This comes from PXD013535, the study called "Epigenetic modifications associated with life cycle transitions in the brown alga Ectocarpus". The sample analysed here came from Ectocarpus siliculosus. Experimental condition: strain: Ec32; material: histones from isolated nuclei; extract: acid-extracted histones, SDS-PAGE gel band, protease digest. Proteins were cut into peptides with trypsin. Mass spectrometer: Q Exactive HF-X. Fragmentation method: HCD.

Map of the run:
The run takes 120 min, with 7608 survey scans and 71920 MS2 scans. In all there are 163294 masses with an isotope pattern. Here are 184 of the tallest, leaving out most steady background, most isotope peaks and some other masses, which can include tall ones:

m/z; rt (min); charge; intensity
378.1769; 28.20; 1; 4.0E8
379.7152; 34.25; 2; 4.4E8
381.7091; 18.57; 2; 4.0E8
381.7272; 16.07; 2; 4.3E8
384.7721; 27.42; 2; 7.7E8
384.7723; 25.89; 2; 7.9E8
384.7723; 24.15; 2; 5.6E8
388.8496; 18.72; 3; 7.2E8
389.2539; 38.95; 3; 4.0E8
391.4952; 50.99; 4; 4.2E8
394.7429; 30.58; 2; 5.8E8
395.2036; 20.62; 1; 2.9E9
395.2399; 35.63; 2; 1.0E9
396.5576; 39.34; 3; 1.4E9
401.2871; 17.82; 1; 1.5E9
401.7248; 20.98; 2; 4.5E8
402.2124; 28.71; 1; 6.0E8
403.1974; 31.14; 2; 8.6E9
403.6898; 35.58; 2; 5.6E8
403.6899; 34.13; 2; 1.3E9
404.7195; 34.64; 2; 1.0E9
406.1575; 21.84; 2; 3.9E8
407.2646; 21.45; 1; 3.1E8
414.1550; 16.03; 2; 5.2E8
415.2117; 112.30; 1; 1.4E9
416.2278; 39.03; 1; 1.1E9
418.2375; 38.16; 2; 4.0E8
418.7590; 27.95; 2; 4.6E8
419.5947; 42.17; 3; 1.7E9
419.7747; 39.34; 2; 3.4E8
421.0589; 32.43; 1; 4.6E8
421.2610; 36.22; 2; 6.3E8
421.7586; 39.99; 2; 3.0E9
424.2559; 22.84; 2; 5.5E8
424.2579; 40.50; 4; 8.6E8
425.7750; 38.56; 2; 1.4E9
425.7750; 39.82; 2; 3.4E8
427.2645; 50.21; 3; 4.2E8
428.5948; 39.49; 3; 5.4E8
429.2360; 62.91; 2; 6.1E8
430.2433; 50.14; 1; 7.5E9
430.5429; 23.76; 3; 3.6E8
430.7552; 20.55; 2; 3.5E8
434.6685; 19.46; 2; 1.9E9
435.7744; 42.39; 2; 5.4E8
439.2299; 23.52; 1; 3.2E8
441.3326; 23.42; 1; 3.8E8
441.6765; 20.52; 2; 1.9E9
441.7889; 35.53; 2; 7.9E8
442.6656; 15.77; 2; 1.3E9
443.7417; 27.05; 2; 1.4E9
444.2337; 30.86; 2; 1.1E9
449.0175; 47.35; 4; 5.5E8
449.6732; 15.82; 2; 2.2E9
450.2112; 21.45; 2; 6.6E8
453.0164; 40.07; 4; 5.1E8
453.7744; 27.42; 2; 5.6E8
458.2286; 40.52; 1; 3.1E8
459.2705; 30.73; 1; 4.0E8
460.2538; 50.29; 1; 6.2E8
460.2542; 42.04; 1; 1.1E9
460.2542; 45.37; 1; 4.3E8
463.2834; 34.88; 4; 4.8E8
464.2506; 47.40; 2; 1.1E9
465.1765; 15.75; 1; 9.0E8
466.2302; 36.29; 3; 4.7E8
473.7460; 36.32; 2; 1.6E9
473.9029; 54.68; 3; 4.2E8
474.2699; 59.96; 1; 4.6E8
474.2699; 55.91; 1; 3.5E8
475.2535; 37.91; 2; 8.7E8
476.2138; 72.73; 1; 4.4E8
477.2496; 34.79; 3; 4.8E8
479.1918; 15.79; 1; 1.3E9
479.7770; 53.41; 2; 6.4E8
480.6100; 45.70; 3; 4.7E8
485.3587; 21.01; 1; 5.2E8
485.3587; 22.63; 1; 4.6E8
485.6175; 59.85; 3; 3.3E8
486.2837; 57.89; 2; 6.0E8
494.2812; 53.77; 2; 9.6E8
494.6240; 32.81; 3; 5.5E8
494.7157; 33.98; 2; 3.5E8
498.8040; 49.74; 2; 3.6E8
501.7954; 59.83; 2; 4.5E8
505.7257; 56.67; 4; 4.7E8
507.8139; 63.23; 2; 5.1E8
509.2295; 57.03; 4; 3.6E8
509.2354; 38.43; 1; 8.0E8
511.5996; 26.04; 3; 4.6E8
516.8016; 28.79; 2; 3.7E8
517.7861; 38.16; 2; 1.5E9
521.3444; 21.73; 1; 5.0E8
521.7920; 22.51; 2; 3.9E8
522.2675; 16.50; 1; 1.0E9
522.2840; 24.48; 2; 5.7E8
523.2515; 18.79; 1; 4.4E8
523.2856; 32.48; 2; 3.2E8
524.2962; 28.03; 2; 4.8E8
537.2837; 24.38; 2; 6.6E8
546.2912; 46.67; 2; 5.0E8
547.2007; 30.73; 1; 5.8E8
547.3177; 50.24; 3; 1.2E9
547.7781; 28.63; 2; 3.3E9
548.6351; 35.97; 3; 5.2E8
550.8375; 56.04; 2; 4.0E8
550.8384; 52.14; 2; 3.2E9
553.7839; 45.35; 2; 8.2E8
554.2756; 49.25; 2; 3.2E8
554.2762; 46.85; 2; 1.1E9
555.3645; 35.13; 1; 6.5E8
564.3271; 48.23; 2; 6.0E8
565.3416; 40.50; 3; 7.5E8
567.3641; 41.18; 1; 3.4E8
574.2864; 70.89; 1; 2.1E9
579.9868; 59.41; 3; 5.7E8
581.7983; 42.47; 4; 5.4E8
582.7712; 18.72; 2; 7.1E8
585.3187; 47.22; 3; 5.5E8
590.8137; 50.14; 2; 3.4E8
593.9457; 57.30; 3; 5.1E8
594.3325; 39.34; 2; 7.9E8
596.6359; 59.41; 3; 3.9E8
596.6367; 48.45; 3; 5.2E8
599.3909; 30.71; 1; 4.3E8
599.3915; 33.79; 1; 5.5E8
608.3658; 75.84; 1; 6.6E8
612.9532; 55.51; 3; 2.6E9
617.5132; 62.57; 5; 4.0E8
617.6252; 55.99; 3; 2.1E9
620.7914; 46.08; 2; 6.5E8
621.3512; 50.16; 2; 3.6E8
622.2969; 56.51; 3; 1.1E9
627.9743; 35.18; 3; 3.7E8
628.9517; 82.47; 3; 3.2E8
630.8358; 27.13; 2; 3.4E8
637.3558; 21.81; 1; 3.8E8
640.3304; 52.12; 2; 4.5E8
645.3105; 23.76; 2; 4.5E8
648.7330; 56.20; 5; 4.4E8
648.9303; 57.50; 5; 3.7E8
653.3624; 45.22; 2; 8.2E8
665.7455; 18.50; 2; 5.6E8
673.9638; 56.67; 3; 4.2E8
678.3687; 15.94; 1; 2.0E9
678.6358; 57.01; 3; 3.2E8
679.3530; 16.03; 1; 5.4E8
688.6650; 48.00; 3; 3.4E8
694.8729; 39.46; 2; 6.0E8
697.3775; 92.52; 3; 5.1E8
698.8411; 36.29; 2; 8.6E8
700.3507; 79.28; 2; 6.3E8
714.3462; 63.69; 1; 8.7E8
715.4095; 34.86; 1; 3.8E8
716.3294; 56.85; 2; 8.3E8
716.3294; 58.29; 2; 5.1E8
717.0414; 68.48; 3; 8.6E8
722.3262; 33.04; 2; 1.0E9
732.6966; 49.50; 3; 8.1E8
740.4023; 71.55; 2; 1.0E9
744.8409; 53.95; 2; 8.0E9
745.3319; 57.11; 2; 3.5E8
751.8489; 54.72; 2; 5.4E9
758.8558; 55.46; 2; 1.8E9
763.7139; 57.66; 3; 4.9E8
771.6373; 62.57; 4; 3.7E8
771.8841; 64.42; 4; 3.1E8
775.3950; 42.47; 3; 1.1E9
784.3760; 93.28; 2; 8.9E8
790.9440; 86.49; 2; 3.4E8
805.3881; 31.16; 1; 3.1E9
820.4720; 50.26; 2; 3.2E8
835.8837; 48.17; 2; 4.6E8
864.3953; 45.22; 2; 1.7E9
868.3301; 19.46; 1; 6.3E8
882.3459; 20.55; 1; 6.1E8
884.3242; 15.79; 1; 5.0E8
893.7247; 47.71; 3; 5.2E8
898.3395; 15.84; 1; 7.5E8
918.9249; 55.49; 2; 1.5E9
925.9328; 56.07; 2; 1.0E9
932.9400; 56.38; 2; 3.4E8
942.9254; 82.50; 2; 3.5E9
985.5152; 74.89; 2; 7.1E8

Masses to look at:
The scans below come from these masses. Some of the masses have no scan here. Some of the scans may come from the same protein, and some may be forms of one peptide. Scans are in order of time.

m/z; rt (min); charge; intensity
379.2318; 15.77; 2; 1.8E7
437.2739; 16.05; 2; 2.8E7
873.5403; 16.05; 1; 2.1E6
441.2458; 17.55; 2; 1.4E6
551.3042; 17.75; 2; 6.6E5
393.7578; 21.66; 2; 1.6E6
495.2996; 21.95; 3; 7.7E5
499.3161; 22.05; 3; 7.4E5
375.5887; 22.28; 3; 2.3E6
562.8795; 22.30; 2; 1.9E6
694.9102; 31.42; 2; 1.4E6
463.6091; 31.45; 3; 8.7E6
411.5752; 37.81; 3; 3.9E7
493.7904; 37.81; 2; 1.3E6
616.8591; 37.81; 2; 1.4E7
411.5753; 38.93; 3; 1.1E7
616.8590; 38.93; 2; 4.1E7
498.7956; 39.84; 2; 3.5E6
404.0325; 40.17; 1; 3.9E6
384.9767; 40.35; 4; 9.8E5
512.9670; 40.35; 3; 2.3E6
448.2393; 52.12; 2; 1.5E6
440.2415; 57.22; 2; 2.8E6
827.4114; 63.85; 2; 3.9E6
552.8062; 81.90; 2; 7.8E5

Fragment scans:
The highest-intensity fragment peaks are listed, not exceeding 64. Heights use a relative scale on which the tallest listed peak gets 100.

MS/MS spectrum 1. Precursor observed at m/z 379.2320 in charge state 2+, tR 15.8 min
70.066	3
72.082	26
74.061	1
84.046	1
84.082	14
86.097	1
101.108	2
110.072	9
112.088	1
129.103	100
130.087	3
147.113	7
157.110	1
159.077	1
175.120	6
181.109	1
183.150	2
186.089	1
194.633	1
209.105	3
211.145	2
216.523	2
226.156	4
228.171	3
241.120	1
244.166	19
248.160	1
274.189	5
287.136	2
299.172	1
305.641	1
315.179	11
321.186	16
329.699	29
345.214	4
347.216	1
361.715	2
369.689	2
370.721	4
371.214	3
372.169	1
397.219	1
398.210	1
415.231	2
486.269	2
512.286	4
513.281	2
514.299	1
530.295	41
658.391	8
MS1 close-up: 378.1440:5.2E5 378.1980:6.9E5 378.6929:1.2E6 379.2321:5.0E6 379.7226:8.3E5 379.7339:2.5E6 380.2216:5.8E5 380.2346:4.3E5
Peptide call: VKGQTPK
Conf.: high
Protein: 40S ribosomal protein S30 (Esi_0158_0028, D8LG80)
Assigned peaks:
y(1)-H2O 129.103
y(5) 530.295
y(6)++ 329.699
immonium V 72.082
y(2) 244.166
y(6)-NH3++ 321.186
immonium K-NH3 84.082
y(6) 658.391
y(1) 147.113
y(3) 345.214
y(2)-H2O 226.156
y(5)-H2O 512.286
p-NH3++ 370.721
immonium P 70.066
y(1)-NH3 130.087
b(2) 228.171
internal KGQT 415.231
internal GQT 287.136
b(2)-NH3 211.145
immonium K 101.108
internal GQ 186.089
immonium T 74.061
b(5) 514.299
immonium Q-NH3 84.046

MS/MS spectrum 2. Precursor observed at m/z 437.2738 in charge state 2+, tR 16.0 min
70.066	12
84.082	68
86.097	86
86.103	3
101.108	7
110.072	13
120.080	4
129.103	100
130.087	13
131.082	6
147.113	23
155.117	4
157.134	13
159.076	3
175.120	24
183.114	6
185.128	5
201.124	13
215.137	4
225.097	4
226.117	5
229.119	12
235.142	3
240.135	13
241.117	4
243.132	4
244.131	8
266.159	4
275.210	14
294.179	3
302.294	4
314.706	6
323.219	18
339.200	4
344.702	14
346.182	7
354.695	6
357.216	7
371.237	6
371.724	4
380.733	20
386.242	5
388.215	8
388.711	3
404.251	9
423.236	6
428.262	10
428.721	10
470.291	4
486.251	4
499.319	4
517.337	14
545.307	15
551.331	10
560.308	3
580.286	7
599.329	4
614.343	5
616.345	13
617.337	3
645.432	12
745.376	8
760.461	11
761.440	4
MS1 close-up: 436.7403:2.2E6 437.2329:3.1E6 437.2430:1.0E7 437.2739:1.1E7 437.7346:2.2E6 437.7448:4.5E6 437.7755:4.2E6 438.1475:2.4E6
Peptide call: IDKIEKK
Conf.: very high
Protein: 40S ribosomal protein S30 (Esi_0158_0028, D8LG80)
Assigned peaks:
y(1)-H2O 129.103
immonium L/I 86.097
immonium K-NH3 84.082
y(1) 147.113
y(6)++ 380.733
y(5)++ 323.219
y(2) 275.210
y(4) 517.337
a(2) 201.124
y(1)-NH3 130.087
b(2) 229.119
y(5) 645.432
y(6) 760.461
y(3) 404.251
b(3) 357.216
immonium K 101.108
y(5)-NH3++ 314.706
y(3)-H2O 386.242
b(3)-H2O 339.200
y(4)-H2O 499.319
y(6)-H2O++ 371.724

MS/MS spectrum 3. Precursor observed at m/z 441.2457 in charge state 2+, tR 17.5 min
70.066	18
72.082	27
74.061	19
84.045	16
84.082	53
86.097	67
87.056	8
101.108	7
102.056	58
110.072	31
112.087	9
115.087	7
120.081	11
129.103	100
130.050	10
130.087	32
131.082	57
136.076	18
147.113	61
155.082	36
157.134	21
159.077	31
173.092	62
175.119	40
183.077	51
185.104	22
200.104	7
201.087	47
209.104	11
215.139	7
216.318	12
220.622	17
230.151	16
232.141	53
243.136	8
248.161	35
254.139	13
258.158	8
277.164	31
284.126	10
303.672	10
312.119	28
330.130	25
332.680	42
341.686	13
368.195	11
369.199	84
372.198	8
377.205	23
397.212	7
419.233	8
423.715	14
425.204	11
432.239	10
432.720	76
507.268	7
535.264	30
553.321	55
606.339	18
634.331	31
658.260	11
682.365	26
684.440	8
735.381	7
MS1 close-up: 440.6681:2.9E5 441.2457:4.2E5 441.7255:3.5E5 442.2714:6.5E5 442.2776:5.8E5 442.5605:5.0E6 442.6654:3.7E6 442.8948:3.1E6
Peptide call: TRNYVTK
Conf.: high
Protein: Uncharacterized protein (Esi_0007_0176, D8LRU0)
Assigned peaks:
y(1)-H2O 129.103
y(1) 147.113
immonium K-NH3 84.082
y(2) 248.161
y(1)-NH3 130.087
b(5) 634.331
b(4) 535.264
immonium V 72.082
a(1) 74.061
a(5) 606.339
immonium Y 136.076
y(2)-H2O 230.151
b(6)++ 368.195
p-H2O++ 432.239
immonium R-NH3 112.087
b(2) 258.158
b(3) 372.198
immonium N 87.056
b(6) 735.381
a(4) 507.268
immonium K 101.108

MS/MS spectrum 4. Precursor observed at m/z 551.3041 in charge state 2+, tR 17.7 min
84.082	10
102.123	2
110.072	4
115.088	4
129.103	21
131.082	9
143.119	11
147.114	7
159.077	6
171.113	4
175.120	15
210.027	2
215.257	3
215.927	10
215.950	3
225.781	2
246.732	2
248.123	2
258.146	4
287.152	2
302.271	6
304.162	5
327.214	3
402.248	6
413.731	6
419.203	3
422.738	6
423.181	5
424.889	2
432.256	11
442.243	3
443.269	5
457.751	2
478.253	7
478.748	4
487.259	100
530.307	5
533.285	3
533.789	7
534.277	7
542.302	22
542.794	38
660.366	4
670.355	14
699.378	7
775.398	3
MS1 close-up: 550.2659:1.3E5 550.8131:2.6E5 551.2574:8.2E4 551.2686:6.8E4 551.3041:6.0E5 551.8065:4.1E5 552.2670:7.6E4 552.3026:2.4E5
Peptide call: AVRDIDREK
Conf.: very high
Protein: Uncharacterized protein (Esi_0007_0176, D8LRU0)
Assigned peaks:
p-NH3++ 542.794
p-H2O++ 542.302
y(1)-H2O 129.103
b(6) 670.355
y(3) 432.256
a(2) 143.119
immonium K-NH3 84.082
y(1) 147.114
b(8)++ 478.253
b(7)++ 413.731
b(2) 171.113
y(5) 660.366
y(2)-H2O 258.146
y(6) 775.398
b(3) 327.214
b(4) 442.243

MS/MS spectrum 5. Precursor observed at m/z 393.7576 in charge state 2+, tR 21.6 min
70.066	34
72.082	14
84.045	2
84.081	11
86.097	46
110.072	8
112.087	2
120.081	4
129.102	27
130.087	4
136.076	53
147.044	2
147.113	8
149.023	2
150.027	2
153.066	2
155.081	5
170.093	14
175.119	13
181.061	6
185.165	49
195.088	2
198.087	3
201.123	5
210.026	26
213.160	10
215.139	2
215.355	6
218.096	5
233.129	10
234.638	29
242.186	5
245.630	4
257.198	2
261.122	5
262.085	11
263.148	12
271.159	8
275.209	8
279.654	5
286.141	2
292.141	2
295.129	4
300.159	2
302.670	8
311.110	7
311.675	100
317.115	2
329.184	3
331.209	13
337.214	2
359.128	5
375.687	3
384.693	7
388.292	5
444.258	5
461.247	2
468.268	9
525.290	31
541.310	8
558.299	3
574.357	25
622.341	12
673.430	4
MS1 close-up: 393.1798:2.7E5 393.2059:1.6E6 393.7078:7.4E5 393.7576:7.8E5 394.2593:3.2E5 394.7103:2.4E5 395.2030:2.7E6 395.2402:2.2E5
Peptide call: LVGEIKK
Conf.: high
Protein: Uncharacterized protein (Esi_0007_0176, D8LRU0)
Assigned peaks:
a(2) 185.165
immonium L/I 86.097
y(1)-H2O 129.102
y(5) 574.357
immonium V 72.082
immonium K-NH3 84.081
b(2) 213.160
y(2) 275.209
y(1) 147.113
a(3) 242.186
y(3) 388.292
y(6) 673.430
y(1)-NH3 130.087
y(2)-H2O 257.198
internal VGE 286.141
immonium E-H2O 84.045
y(6)++ 337.214

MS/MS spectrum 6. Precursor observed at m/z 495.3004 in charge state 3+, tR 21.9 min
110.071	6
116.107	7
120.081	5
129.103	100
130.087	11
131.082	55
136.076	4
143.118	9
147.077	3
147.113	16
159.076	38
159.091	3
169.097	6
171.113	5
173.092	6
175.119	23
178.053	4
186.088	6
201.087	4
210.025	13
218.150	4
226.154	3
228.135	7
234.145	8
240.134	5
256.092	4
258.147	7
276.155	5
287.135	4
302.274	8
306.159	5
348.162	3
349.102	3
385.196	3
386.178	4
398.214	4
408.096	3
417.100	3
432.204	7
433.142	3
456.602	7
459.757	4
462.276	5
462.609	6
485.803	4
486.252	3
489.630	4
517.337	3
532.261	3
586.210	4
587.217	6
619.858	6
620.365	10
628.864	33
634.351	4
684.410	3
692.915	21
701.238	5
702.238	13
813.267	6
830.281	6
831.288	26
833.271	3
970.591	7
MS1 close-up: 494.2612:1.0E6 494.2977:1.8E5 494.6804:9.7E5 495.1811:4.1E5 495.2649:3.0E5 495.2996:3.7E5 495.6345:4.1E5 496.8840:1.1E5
Compared with scan 1, this peptide measures about 726.43 Da heavier. Recurring here: that scan's y(1). Shifted by that mass, divided by the ion's charge: that scan's y(2) to 970.591 (y(8) here), y(6)++ to 692.915 (y(12)++ here).
Peptide call: VKGQTPKIDKIEK
Conf.: very high
Protein: 40S ribosomal protein S30 (Esi_0158_0028, D8LG80)
Assigned peaks:
y(1)-H2O 129.103
y(11)++ 628.864
y(12)++ 692.915
y(1) 147.113
y(1)-NH3 130.087
y(8) 970.591
y(2)-H2O 258.147
y(12)+++ isotope 462.609
y(11)-H2O++ 619.858
y(2) 276.155
y(12)+++ 462.276
p-NH3+++ 489.630
y(8)++ 485.803
y(12)-NH3++ 684.410
y(4) 517.337

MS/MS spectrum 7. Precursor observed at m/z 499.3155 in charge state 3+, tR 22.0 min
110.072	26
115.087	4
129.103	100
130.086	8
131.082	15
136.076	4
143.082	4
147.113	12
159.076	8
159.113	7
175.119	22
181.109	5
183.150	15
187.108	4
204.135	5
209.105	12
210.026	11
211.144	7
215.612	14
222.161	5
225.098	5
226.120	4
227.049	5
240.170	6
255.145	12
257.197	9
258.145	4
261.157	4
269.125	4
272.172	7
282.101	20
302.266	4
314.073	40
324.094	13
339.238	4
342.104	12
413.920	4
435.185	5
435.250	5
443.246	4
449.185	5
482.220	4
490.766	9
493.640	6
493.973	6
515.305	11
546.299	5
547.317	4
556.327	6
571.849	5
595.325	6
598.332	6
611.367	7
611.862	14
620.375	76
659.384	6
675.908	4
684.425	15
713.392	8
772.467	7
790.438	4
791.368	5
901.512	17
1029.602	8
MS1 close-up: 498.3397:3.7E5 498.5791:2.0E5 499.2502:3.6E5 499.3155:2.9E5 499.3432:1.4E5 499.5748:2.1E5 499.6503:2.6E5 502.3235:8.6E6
Peptide call: KKPLKEILRENK
Conf.: very high
Protein: Uncharacterized protein (Esi_0007_0176, D8LRU0)
Assigned peaks:
b(2)++ 129.103
y(10)++ 620.375
y(7) 901.512
y(2)++ 131.082
y(11)++ 684.425
internal PL-CO 183.150
y(10)-NH3++ 611.862
y(1) 147.113
y(8)++ 515.305
b(2) 257.197
y(1)-NH3 130.086
y(8) 1029.602
y(10)-H2O++ 611.367
internal PL 211.144
y(6) 772.467
p-NH3+++ isotope 493.973
p-NH3+++ 493.640
y(5) 659.384
b(2)-NH3 240.170
y(9)++ 571.849
y(4) 546.299
internal KPL 339.238
y(10)+++ 413.920
y(2) 261.157
y(11)-NH3++ 675.908
internal KE 258.145

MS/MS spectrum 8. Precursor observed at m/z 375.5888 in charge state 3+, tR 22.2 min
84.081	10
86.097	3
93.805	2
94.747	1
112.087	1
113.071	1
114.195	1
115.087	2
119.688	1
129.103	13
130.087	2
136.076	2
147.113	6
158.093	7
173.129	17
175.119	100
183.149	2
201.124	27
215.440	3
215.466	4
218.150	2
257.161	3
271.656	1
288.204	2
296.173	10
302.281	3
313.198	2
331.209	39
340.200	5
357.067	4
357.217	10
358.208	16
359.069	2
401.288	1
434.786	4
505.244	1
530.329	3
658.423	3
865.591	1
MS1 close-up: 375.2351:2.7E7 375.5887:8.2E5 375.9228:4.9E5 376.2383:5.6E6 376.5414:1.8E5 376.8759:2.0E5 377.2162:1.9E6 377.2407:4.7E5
Compared with scan 7, the neutral mass is about 371.18 Da lighter. Recurring here: that scan's b(2)++. Shifted by that mass: scan 7's y(4) to 175.119 (y(1) here), y(5) to 288.204 (y(2) here), y(6) to 401.288 (y(3) here), y(7) to 530.329 (y(4) here), y(8) to 658.423 (y(5) here).
Peptide call: KKPLKEILR
Conf.: very high
Protein: Uncharacterized protein (Esi_0007_0176, D8LRU0)
Assigned peaks:
y(1) 175.119
b(2)++ 129.103
immonium K-NH3 84.081
y(1)-NH3 158.093
y(7)++ 434.786
y(4) 530.329
immonium L/I 86.097
y(5) 658.423
y(2) 288.204
y(3) 401.288
immonium R-NH3 112.087

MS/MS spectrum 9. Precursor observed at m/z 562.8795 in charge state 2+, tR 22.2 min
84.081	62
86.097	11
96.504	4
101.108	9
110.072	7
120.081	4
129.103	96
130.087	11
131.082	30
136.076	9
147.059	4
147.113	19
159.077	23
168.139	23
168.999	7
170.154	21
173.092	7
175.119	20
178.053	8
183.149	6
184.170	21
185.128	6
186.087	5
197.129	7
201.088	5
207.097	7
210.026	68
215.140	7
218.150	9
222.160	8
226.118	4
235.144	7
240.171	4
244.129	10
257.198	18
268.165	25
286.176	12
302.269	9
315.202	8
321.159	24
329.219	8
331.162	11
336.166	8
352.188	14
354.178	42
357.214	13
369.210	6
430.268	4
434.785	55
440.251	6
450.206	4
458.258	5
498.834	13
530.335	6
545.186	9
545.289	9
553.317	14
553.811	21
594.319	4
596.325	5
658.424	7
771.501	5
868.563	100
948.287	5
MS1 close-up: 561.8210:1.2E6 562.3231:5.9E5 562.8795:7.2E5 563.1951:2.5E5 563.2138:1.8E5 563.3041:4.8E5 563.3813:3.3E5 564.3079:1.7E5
The same neutral mass as scan 8, in a different charge state and at about the same time. Shared peaks include that scan's y(1), y(4), y(5) and y(7)++.
Peptide call: KKPLKEILR
Conf.: very high
Protein: Uncharacterized protein (Esi_0007_0176, D8LRU0)
Assigned peaks:
y(7) 868.563
immonium K-NH3 84.081
y(7)++ 434.785
y(1) 175.119
b(2) 257.198
y(8)++ 498.834
immonium L/I 86.097
a(1) 101.108
y(5) 658.424
y(4) 530.335
y(6) 771.501
b(2)-NH3 240.171

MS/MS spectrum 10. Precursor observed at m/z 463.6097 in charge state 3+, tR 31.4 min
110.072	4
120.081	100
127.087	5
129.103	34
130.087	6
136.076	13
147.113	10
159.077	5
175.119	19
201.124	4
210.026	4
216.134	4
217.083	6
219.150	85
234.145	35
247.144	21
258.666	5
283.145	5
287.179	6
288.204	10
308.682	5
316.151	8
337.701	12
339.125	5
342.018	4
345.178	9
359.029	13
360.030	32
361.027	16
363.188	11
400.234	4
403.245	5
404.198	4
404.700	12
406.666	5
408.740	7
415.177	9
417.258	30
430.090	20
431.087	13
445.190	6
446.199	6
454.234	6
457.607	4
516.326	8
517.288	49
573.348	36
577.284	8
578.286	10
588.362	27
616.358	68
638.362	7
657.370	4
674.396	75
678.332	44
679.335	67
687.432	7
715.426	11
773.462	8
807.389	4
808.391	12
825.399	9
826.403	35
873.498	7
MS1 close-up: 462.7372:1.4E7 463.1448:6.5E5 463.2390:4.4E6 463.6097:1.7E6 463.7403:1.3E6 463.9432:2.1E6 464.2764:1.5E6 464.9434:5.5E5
Peptide call: RFVNVVTGVGGKR
Conf.: very high
Protein: 40S ribosomal protein S30 (Esi_0158_0028, D8LG80)
Assigned peaks:
immonium F 120.081
internal FV-CO 219.150
y(7) 674.396
b(5) 616.358
b(4) 517.288
y(6) 573.348
y(4) 417.258
a(5) 588.362
internal FV 247.144
y(1) 175.119
y(7)++ 337.701
b(6) 715.426
y(5) 516.326
y(8) 773.462
b(8) 873.498
a(6) 687.432
b(7)++ 408.740
y(6)++ 287.179
b(5)++ 308.682
b(3) 403.245
y(5)++ 258.666
internal TG 159.077
p-H2O+++ 457.607
internal VT 201.124
y(4)-NH3 400.234
y(7)-NH3 657.370

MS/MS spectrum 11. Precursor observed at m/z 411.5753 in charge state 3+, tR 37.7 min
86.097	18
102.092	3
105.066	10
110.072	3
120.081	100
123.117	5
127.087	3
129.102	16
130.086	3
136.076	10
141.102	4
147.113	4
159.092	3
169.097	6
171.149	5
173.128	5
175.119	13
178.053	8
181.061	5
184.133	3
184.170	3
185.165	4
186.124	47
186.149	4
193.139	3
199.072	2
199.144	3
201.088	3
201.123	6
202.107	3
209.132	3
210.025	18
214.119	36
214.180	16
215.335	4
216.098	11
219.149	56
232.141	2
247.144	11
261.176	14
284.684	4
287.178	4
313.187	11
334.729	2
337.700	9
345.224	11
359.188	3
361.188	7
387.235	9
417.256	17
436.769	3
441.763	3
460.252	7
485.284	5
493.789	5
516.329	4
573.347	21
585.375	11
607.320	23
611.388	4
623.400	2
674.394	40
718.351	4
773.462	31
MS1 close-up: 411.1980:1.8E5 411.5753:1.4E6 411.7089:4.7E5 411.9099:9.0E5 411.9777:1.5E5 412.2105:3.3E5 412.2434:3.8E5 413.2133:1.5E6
Against scan 10, the neutral mass is about 156.10 Da lighter. Recurring here: that scan's y(1), y(4), y(5), y(6), y(6)++, y(7), y(7)++ and y(8). Moved by the same mass: that scan's b(3) to 247.144 (b(2) here), b(4) to 361.188 (b(3) here), b(5) to 460.252 (b(4) here).
Peptide call: FVNVVTGVGGKR
Conf.: very high
Protein: 40S ribosomal protein S30 (Esi_0158_0028, D8LG80)
Assigned peaks:
immonium F 120.081
a(2) 219.149
internal GK 186.124
y(7) 674.394
internal VN 214.119
y(8) 773.462
y(6) 573.347
y(4) 417.256
y(1) 175.119
b(2) 247.144
internal VNV 313.187
y(7)++ 337.700
y(8)++ 387.235
b(4) 460.252
b(3) 361.188
internal VT 201.123
y(10)++ 493.789
internal VV-CO 171.149
internal VT-CO 173.128
y(6)++ 287.178
y(5) 516.329
y(9)++ 436.769
internal VV 199.144
y(4)++ 209.132

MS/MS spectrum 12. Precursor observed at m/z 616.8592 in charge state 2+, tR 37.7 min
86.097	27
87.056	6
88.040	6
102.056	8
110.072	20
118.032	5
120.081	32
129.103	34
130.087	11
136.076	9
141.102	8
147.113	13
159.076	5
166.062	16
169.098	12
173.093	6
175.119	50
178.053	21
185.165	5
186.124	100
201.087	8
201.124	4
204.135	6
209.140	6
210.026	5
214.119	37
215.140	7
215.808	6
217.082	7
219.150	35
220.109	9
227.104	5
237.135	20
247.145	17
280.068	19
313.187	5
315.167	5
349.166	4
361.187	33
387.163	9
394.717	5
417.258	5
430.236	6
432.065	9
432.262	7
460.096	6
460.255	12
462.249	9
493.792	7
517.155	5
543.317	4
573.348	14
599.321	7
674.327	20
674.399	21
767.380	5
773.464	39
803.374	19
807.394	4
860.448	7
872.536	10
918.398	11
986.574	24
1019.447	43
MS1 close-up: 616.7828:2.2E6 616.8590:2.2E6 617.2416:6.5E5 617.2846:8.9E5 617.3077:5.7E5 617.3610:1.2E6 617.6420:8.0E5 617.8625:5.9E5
Same neutral mass as scan 11, at another charge and at about the same time. The peaks in common include scan 11's b(3), b(4), y(1), y(4), y(6), y(7), y(8) and y(10)++.
Peptide call: FVNVVTGVGGKR
Conf.: very high
Protein: 40S ribosomal protein S30 (Esi_0158_0028, D8LG80)
Assigned peaks:
y(1) 175.119
y(8) 773.464
internal GVG 214.119
a(2) 219.150
b(3) 361.187
immonium F 120.081
y(10) 986.574
y(7) 674.399
b(2) 247.145
y(6) 573.348
b(4) 460.255
y(9) 872.536
a(4) 432.262
y(10)++ 493.792
immonium N 87.056
internal VNV 313.187
y(4) 417.258
internal TGVG 315.167

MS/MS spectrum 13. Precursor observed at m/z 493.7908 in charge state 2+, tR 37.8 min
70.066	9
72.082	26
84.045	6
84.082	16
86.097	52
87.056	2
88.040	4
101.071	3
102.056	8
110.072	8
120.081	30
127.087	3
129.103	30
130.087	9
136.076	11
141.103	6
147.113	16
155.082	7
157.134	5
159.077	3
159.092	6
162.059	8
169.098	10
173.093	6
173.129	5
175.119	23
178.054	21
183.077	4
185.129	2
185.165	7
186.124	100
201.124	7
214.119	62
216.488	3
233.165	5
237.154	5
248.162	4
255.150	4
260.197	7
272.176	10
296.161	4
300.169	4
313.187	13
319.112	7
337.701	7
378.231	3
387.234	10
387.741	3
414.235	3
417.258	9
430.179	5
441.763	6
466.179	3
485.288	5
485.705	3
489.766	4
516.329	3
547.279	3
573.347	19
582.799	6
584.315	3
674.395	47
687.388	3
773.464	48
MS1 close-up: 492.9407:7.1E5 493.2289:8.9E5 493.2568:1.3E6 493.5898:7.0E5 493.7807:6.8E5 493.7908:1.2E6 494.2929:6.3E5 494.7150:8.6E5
Relative to scan 12, this peptide measures about 246.14 Da lighter. The two peak together, so the shorter may have broken off the longer in the ion source. Shared peaks include scan 12's y(1), y(4), y(6), y(7) and y(8). Moved by the same mass: scan 12's b(4) to 214.119 (b(2) here).
Peptide call: NVVTGVGGKR
Conf.: very high
Protein: 40S ribosomal protein S30 (Esi_0158_0028, D8LG80)
Assigned peaks:
a(2) 186.124
b(2) 214.119
y(8) 773.464
y(7) 674.395
immonium V 72.082
y(1) 175.119
y(6) 573.347
immonium K-NH3 84.082
b(3) 313.187
y(8)++ 387.234
y(4) 417.258
internal VT 201.124
y(7)++ 337.701
internal VT-CO 173.129
b(3)-NH3 296.161
y(5) 516.329
internal TG 159.077
b(4) 414.235
y(8)-H2O++ 378.231
a(1) 87.056

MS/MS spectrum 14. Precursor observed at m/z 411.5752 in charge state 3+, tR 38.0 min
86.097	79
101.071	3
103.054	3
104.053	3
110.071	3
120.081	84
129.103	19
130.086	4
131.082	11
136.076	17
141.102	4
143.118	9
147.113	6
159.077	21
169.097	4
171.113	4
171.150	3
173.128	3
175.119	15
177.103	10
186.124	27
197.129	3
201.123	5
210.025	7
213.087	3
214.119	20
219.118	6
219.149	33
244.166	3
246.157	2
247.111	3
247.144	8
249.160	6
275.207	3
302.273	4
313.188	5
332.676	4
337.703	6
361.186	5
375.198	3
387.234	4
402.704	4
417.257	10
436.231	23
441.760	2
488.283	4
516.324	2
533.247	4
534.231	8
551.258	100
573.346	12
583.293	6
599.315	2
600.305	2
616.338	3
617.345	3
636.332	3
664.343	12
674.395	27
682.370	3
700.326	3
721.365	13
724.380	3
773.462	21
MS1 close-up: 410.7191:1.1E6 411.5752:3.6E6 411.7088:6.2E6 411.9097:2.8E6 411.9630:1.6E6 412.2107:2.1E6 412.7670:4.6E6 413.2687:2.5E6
The same neutral mass as scan 12, in a different charge state and at about the same time. The peaks in common include that scan's b(2), b(3), y(1), y(4), y(6), y(7) and y(8).
Peptide call: FVNVVTGVGGKR
Conf.: very high
Protein: 40S ribosomal protein S30 (Esi_0158_0028, D8LG80)
Assigned peaks:
immonium F 120.081
a(2) 219.149
y(7) 674.395
y(8) 773.462
internal GVG 214.119
y(1) 175.119
y(6) 573.346
y(4) 417.257
b(2) 247.144
y(7)++ 337.703
internal VNV 313.188
b(3) 361.186
y(8)++ 387.234
y(5) 516.324

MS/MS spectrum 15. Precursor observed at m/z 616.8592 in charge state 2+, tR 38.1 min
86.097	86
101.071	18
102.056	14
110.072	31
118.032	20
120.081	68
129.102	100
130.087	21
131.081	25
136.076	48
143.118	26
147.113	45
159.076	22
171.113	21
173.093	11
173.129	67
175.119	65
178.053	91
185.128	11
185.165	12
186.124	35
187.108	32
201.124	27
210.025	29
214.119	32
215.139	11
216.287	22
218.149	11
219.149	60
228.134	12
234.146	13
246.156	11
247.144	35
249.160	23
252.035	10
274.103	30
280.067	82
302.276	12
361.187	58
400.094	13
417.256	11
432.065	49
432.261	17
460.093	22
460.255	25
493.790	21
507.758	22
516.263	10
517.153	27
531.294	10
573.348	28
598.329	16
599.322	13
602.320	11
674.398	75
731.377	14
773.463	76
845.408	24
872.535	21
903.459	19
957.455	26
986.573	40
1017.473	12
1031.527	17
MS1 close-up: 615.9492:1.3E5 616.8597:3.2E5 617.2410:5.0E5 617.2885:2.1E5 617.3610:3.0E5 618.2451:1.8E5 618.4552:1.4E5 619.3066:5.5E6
Same precursor as scan 12 and at about the same time. The peaks in common include scan 12's y(1), y(4), y(6), y(7), y(8), y(9), y(10) and y(10)++.
Peptide call: FVNVVTGVGGKR
Conf.: very high
Protein: 40S ribosomal protein S30 (Esi_0158_0028, D8LG80)
Assigned peaks:
y(8) 773.463
y(7) 674.398
immonium F 120.081
y(1) 175.119
a(2) 219.149
b(3) 361.187
y(10) 986.573
b(2) 247.144
internal GVG 214.119
y(6) 573.348
b(4) 460.255
y(9) 872.535
y(10)++ 493.790
a(4) 432.261
y(4) 417.256

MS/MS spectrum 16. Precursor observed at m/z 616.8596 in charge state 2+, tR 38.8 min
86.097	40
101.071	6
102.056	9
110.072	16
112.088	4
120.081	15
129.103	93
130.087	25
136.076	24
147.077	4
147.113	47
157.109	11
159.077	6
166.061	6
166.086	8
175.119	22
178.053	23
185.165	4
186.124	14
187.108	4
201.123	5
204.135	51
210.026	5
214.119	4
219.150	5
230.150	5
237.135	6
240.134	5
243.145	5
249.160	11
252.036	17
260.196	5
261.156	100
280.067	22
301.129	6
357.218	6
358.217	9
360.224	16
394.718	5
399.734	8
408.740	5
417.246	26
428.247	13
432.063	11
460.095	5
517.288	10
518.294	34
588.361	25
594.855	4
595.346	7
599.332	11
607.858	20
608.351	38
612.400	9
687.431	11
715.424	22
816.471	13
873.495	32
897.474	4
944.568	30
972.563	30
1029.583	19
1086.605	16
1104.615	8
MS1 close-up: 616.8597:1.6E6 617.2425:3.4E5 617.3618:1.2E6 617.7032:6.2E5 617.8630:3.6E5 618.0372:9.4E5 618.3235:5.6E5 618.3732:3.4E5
Against scan 10, this peptide measures about 156.10 Da lighter. Shared peaks include that scan's b(4), b(6), b(7)++ and b(8). Shifted by that mass: scan 10's y(4) to 261.156 (y(3) here), y(5) to 360.224 (y(4) here), y(6) to 417.246 (y(5) here), y(7) to 518.294 (y(6) here).
Peptide call: RFVNVVTGVGGK
Conf.: very high
Protein: 40S ribosomal protein S30 (Esi_0158_0028, D8LG80)
Assigned peaks:
y(3) 261.156
y(1)-H2O 129.103
y(2) 204.135
y(1) 147.113
p-NH3++ 608.351
y(6) 518.294
b(8) 873.495
a(9) 944.568
b(9) 972.563
y(5) 417.246
y(1)-NH3 130.087
b(6) 715.424
p-H2O++ 607.858
b(10) 1029.583
y(4) 360.224
b(11) 1086.605
immonium F 120.081
y(2)-H2O 186.124
b(8)-H2O++ 428.247
b(7) 816.471
a(6) 687.431
b(5)-NH3 599.332
b(4) 517.288
b(6)++ 358.217
b(7)-H2O++ 399.734
internal TG 159.077
y(3)-H2O 243.145
internal VT 201.123
b(7)++ 408.740
internal VN 214.119
immonium R-NH3 112.088
y(2)-NH3 187.108

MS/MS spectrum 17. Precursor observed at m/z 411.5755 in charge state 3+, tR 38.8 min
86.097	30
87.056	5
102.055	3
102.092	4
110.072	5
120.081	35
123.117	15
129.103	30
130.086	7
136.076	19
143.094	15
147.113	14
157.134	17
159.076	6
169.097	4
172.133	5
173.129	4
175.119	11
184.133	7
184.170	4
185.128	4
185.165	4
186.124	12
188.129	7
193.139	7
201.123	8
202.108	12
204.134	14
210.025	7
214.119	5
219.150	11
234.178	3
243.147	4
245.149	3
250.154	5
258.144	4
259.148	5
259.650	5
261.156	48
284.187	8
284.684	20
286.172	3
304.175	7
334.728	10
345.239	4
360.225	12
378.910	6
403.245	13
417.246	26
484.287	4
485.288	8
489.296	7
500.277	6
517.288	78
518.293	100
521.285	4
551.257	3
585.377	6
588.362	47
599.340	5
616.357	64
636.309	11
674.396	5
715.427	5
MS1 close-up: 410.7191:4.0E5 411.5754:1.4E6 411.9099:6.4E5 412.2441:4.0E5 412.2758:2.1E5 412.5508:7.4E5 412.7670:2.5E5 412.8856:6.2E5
Same neutral mass as scan 16, in a different charge state and at about the same time. Shared peaks include scan 16's b(4), b(6), y(1), y(2), y(3), y(4), y(5) and y(6).
Peptide call: RFVNVVTGVGGK
Conf.: very high
Protein: 40S ribosomal protein S30 (Esi_0158_0028, D8LG80)
Assigned peaks:
y(6) 518.293
b(4) 517.288
b(5) 616.357
y(3) 261.156
a(5) 588.362
immonium F 120.081
y(1)-H2O 129.103
y(5) 417.246
y(2) 204.134
y(1) 147.113
b(3) 403.245
y(4) 360.225
y(2)-H2O 186.124
internal VT 201.123
y(1)-NH3 130.086
b(2) 304.175
a(4) 489.296
internal TG 159.076
internal VN 214.119
immonium N 87.056
y(6)++ 259.650
b(4)++ 259.148
b(6) 715.427
y(3)-H2O 243.147
internal VTG 258.144
internal VT-CO 173.129

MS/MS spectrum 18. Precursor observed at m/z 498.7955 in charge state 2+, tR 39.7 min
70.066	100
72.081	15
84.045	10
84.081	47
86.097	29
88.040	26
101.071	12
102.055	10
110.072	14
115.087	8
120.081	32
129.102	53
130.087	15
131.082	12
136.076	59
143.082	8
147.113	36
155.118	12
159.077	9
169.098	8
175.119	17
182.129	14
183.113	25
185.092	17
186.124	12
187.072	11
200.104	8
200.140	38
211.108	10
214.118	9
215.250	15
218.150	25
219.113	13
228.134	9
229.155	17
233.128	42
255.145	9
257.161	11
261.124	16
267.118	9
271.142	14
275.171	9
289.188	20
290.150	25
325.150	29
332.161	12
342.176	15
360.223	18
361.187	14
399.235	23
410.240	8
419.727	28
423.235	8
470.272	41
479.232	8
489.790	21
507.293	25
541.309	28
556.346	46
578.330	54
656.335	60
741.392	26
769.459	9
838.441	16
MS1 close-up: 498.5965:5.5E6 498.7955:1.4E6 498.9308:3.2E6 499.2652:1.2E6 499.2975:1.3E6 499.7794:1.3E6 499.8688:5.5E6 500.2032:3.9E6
Peptide call: QVNVPALQK
Conf.: very high
Protein: Uncharacterized protein (Esi_0007_0176, D8LRU0)
Assigned peaks:
immonium P 70.066
y(1)-H2O 129.102
immonium K-NH3 84.081
y(5) 556.346
a(2) 200.140
y(1) 147.113
b(3)-NH3 325.150
immonium L/I 86.097
p-H2O++ 489.790
b(3) 342.176
y(1)-NH3 130.087
immonium V 72.081
a(1) 101.071
b(2)-NH3 211.108
immonium Q-NH3 84.045
y(7) 769.459
b(2) 228.134
y(2) 275.171
internal VNVP 410.240
b(4)-H2O 423.235
Likely interfering peptide: KAGAAAADPYAFAAAK (3+), giving y(2) 218.150, b(3) 257.161, y(3) 289.188, y(4) 360.223, b(5) 399.235, b(6) 470.272, y(5) 507.293, b(7) 541.309, y(6) 578.330, b(8) 656.335, y(7) 741.392, y(8) 838.441

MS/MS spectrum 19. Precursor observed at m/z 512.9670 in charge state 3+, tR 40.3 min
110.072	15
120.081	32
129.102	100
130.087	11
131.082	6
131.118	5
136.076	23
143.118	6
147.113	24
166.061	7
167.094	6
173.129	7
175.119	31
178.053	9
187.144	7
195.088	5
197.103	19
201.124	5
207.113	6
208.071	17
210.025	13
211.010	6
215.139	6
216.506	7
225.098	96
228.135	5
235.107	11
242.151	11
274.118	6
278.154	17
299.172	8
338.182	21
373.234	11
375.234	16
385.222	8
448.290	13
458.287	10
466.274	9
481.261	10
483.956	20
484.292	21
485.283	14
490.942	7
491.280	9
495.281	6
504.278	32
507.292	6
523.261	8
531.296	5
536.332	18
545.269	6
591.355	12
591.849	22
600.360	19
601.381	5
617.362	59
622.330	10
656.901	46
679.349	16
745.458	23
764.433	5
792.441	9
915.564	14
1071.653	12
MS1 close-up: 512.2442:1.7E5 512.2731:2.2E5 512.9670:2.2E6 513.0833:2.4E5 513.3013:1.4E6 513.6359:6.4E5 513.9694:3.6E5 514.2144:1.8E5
Peptide call: SHLQGVGLKLETVR
Conf.: very high
Protein: Uncharacterized protein (Esi_0007_0176, D8LRU0)
Assigned peaks:
b(2) 225.098
y(5) 617.362
y(12)++ 656.901
y(4) 504.278
y(1) 175.119
y(6) 745.458
y(11)-NH3++ 591.849
y(13)+++ isotope 484.292
b(3) 338.182
y(13)+++ 483.956
y(11)++ 600.360
a(2) 197.103
y(10)++ 536.332
y(3) 375.234
b(7) 679.349
immonium H 110.072
y(8) 915.564
y(11)-H2O++ 591.355
y(10) 1071.653
y(6)++ 373.234
internal LQ 242.151
b(6) 622.330
y(8)++ 458.287
b(8) 792.441
b(5) 523.261
internal LQG 299.172
internal TV-CO 173.129
p-NH3+++ 507.292
internal TV 201.124

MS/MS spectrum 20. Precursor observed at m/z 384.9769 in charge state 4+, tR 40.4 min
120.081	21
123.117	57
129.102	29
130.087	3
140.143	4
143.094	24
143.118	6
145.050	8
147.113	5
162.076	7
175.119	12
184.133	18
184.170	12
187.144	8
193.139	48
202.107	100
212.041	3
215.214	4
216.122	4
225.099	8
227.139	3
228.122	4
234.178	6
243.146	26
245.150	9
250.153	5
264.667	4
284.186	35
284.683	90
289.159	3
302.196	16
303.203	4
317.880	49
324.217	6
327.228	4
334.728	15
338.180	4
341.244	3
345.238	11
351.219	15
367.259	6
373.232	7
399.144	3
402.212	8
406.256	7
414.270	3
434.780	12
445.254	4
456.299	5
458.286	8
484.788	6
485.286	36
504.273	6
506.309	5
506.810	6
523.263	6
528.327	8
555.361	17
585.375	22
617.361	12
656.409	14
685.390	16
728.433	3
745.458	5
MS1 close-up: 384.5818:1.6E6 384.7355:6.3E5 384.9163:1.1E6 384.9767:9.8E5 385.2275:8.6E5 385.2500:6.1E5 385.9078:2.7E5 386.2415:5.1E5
Same neutral mass as scan 19, at another charge and at about the same time. Recurring here: that scan's b(3), b(5), y(1), y(4), y(5), y(6), y(6)++ and y(8)++.
Peptide call: SHLQGVGLKLETVR
Conf.: high
Protein: Uncharacterized protein (Esi_0007_0176, D8LRU0)
Assigned peaks:
y(5) 617.361
y(1) 175.119
b(2) 225.099
y(8)++ 458.286
y(6)++ 373.232
b(5) 523.263
y(4) 504.273
y(6) 745.458
b(3) 338.180
y(6)-NH3 728.433

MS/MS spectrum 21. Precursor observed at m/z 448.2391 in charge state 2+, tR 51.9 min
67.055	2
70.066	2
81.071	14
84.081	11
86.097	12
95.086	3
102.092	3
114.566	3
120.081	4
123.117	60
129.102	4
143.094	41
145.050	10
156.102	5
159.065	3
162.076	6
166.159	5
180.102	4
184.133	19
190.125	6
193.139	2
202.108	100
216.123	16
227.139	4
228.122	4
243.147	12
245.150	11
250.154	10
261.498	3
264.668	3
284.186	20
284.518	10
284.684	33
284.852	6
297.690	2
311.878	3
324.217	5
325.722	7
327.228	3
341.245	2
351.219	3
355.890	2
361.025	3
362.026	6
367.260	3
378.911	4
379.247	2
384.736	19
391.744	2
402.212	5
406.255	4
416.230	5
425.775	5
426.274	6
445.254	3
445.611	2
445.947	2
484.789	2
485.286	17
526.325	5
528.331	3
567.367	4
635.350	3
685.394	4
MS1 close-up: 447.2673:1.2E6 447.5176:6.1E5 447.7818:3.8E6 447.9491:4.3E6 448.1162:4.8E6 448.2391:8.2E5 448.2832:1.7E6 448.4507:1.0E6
Peptide call: IM(+15.99)LEFAR
Conf.: low
Protein: Uncharacterized protein (Esi_0007_0176, D8LRU0), if the peptide is right
Assigned peaks:
immonium L/I 86.097
immonium F 120.081
y(5) 635.350

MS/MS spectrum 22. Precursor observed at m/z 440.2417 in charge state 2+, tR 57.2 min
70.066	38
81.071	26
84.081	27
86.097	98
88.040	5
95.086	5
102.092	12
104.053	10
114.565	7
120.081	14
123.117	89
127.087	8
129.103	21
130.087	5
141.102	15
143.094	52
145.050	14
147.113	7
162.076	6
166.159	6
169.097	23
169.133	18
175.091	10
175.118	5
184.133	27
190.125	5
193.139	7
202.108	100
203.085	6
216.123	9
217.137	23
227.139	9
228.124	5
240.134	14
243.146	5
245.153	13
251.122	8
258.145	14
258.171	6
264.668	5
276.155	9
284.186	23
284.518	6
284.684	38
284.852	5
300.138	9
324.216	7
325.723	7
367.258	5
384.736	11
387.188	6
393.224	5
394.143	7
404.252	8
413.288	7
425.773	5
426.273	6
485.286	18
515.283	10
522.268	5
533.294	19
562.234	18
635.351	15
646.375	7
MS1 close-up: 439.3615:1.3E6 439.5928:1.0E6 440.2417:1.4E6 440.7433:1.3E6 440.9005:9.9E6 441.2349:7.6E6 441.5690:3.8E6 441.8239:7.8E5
Peptide call: IMLEFAR
Conf.: high
Protein: Uncharacterized protein (Esi_0007_0176, D8LRU0)
Assigned peaks:
immonium L/I 86.097
a(2) 217.137
y(5) 635.351
immonium F 120.081
immonium M 104.053
y(3) 393.224
y(4) 522.268
y(1) 175.118

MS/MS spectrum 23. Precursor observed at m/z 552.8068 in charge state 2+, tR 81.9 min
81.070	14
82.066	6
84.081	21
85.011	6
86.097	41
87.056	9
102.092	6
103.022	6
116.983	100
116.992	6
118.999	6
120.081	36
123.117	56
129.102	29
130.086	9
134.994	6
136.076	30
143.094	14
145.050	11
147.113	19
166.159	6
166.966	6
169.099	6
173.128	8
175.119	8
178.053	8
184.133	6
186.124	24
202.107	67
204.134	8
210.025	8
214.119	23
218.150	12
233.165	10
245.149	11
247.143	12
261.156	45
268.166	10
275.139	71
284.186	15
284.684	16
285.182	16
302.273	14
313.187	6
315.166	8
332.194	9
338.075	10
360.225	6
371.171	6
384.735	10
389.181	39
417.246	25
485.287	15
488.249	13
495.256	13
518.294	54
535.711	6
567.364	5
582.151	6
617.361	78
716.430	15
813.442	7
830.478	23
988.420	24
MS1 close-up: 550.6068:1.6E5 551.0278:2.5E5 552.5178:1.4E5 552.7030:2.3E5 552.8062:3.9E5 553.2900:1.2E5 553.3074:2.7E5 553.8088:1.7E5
Against scan 16, this peptide measures about 128.11 Da lighter. The peaks in common include scan 16's y(1), y(2), y(3), y(4), y(5) and y(6). Moved by the same mass: scan 16's b(4) to 389.181 (b(3) here).
Peptide call: (+27.99)-FVNVVTGVGGK
Conf.: high
Protein: 40S ribosomal protein S30 (Esi_0158_0028, D8LG80)
Assigned peaks:
y(7) 617.361
b(2) 275.139
y(6) 518.294
y(3) 261.156
b(3) 389.181
immonium F 120.081
y(1)-H2O 129.102
y(5) 417.246
y(2)-H2O 186.124
internal GVG 214.119
y(9) 830.478
immonium K-NH3 84.081
y(1) 147.113
y(8) 716.430
b(4) 488.249
a(2) 247.143
immonium N 87.056
y(1)-NH3 130.086
y(2) 204.134
internal TGVG 315.166
y(9)-NH3 813.442
b(3)-H2O 371.171
y(4) 360.225
internal VNV 313.187

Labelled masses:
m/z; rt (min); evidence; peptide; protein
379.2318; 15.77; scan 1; VKGQTPK; 40S ribosomal protein S30 (D8LG80)
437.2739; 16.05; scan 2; IDKIEKK; 40S ribosomal protein S30 (D8LG80)
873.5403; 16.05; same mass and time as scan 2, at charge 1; IDKIEKK; 40S ribosomal protein S30 (D8LG80)
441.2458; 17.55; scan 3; TRNYVTK; Uncharacterized protein (D8LRU0)
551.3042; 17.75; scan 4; AVRDIDREK; Uncharacterized protein (D8LRU0)
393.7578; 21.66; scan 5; LVGEIKK; Uncharacterized protein (D8LRU0)
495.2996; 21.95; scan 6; VKGQTPKIDKIEK; 40S ribosomal protein S30 (D8LG80)
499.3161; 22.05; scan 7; KKPLKEILRENK; Uncharacterized protein (D8LRU0)
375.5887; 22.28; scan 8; KKPLKEILR; Uncharacterized protein (D8LRU0)
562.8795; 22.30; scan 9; KKPLKEILR; Uncharacterized protein (D8LRU0)
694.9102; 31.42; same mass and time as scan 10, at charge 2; RFVNVVTGVGGKR; 40S ribosomal protein S30 (D8LG80)
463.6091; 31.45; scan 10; RFVNVVTGVGGKR; 40S ribosomal protein S30 (D8LG80)
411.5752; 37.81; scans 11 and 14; FVNVVTGVGGKR; 40S ribosomal protein S30 (D8LG80)
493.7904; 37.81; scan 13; NVVTGVGGKR; 40S ribosomal protein S30 (D8LG80)
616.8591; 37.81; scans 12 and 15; FVNVVTGVGGKR; 40S ribosomal protein S30 (D8LG80)
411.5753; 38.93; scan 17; RFVNVVTGVGGK; 40S ribosomal protein S30 (D8LG80)
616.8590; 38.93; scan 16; RFVNVVTGVGGK; 40S ribosomal protein S30 (D8LG80)
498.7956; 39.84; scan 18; QVNVPALQK; Uncharacterized protein (D8LRU0)
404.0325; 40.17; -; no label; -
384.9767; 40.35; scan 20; SHLQGVGLKLETVR; Uncharacterized protein (D8LRU0)
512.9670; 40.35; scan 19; SHLQGVGLKLETVR; Uncharacterized protein (D8LRU0)
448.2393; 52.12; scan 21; IM(+15.99)LEFAR (uncertain); Uncharacterized protein (D8LRU0), if the peptide is right
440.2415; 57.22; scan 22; IMLEFAR; Uncharacterized protein (D8LRU0)
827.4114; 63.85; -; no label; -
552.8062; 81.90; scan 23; (+27.99)-FVNVVTGVGGK; 40S ribosomal protein S30 (D8LG80)

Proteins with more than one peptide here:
- Scans 1, 2, 6, 10, 11, 12, 13, 14, 15, 16, 17 and 23: 8 peptides of 40S ribosomal protein S30 (Esi_0158_0028, D8LG80). These scans cover residues 14-27 and 43-55 of its 65 residues.
- Scans 3, 4, 5, 7, 8, 9, 18, 19, 20 and 22: 8 peptides of Uncharacterized protein (Esi_0007_0176, D8LRU0). These scans cover residues 11-22, 28-36, 46-52, 72-78, 84-97 and 119-134 of its 247 residues. Scan 21 may belong here too.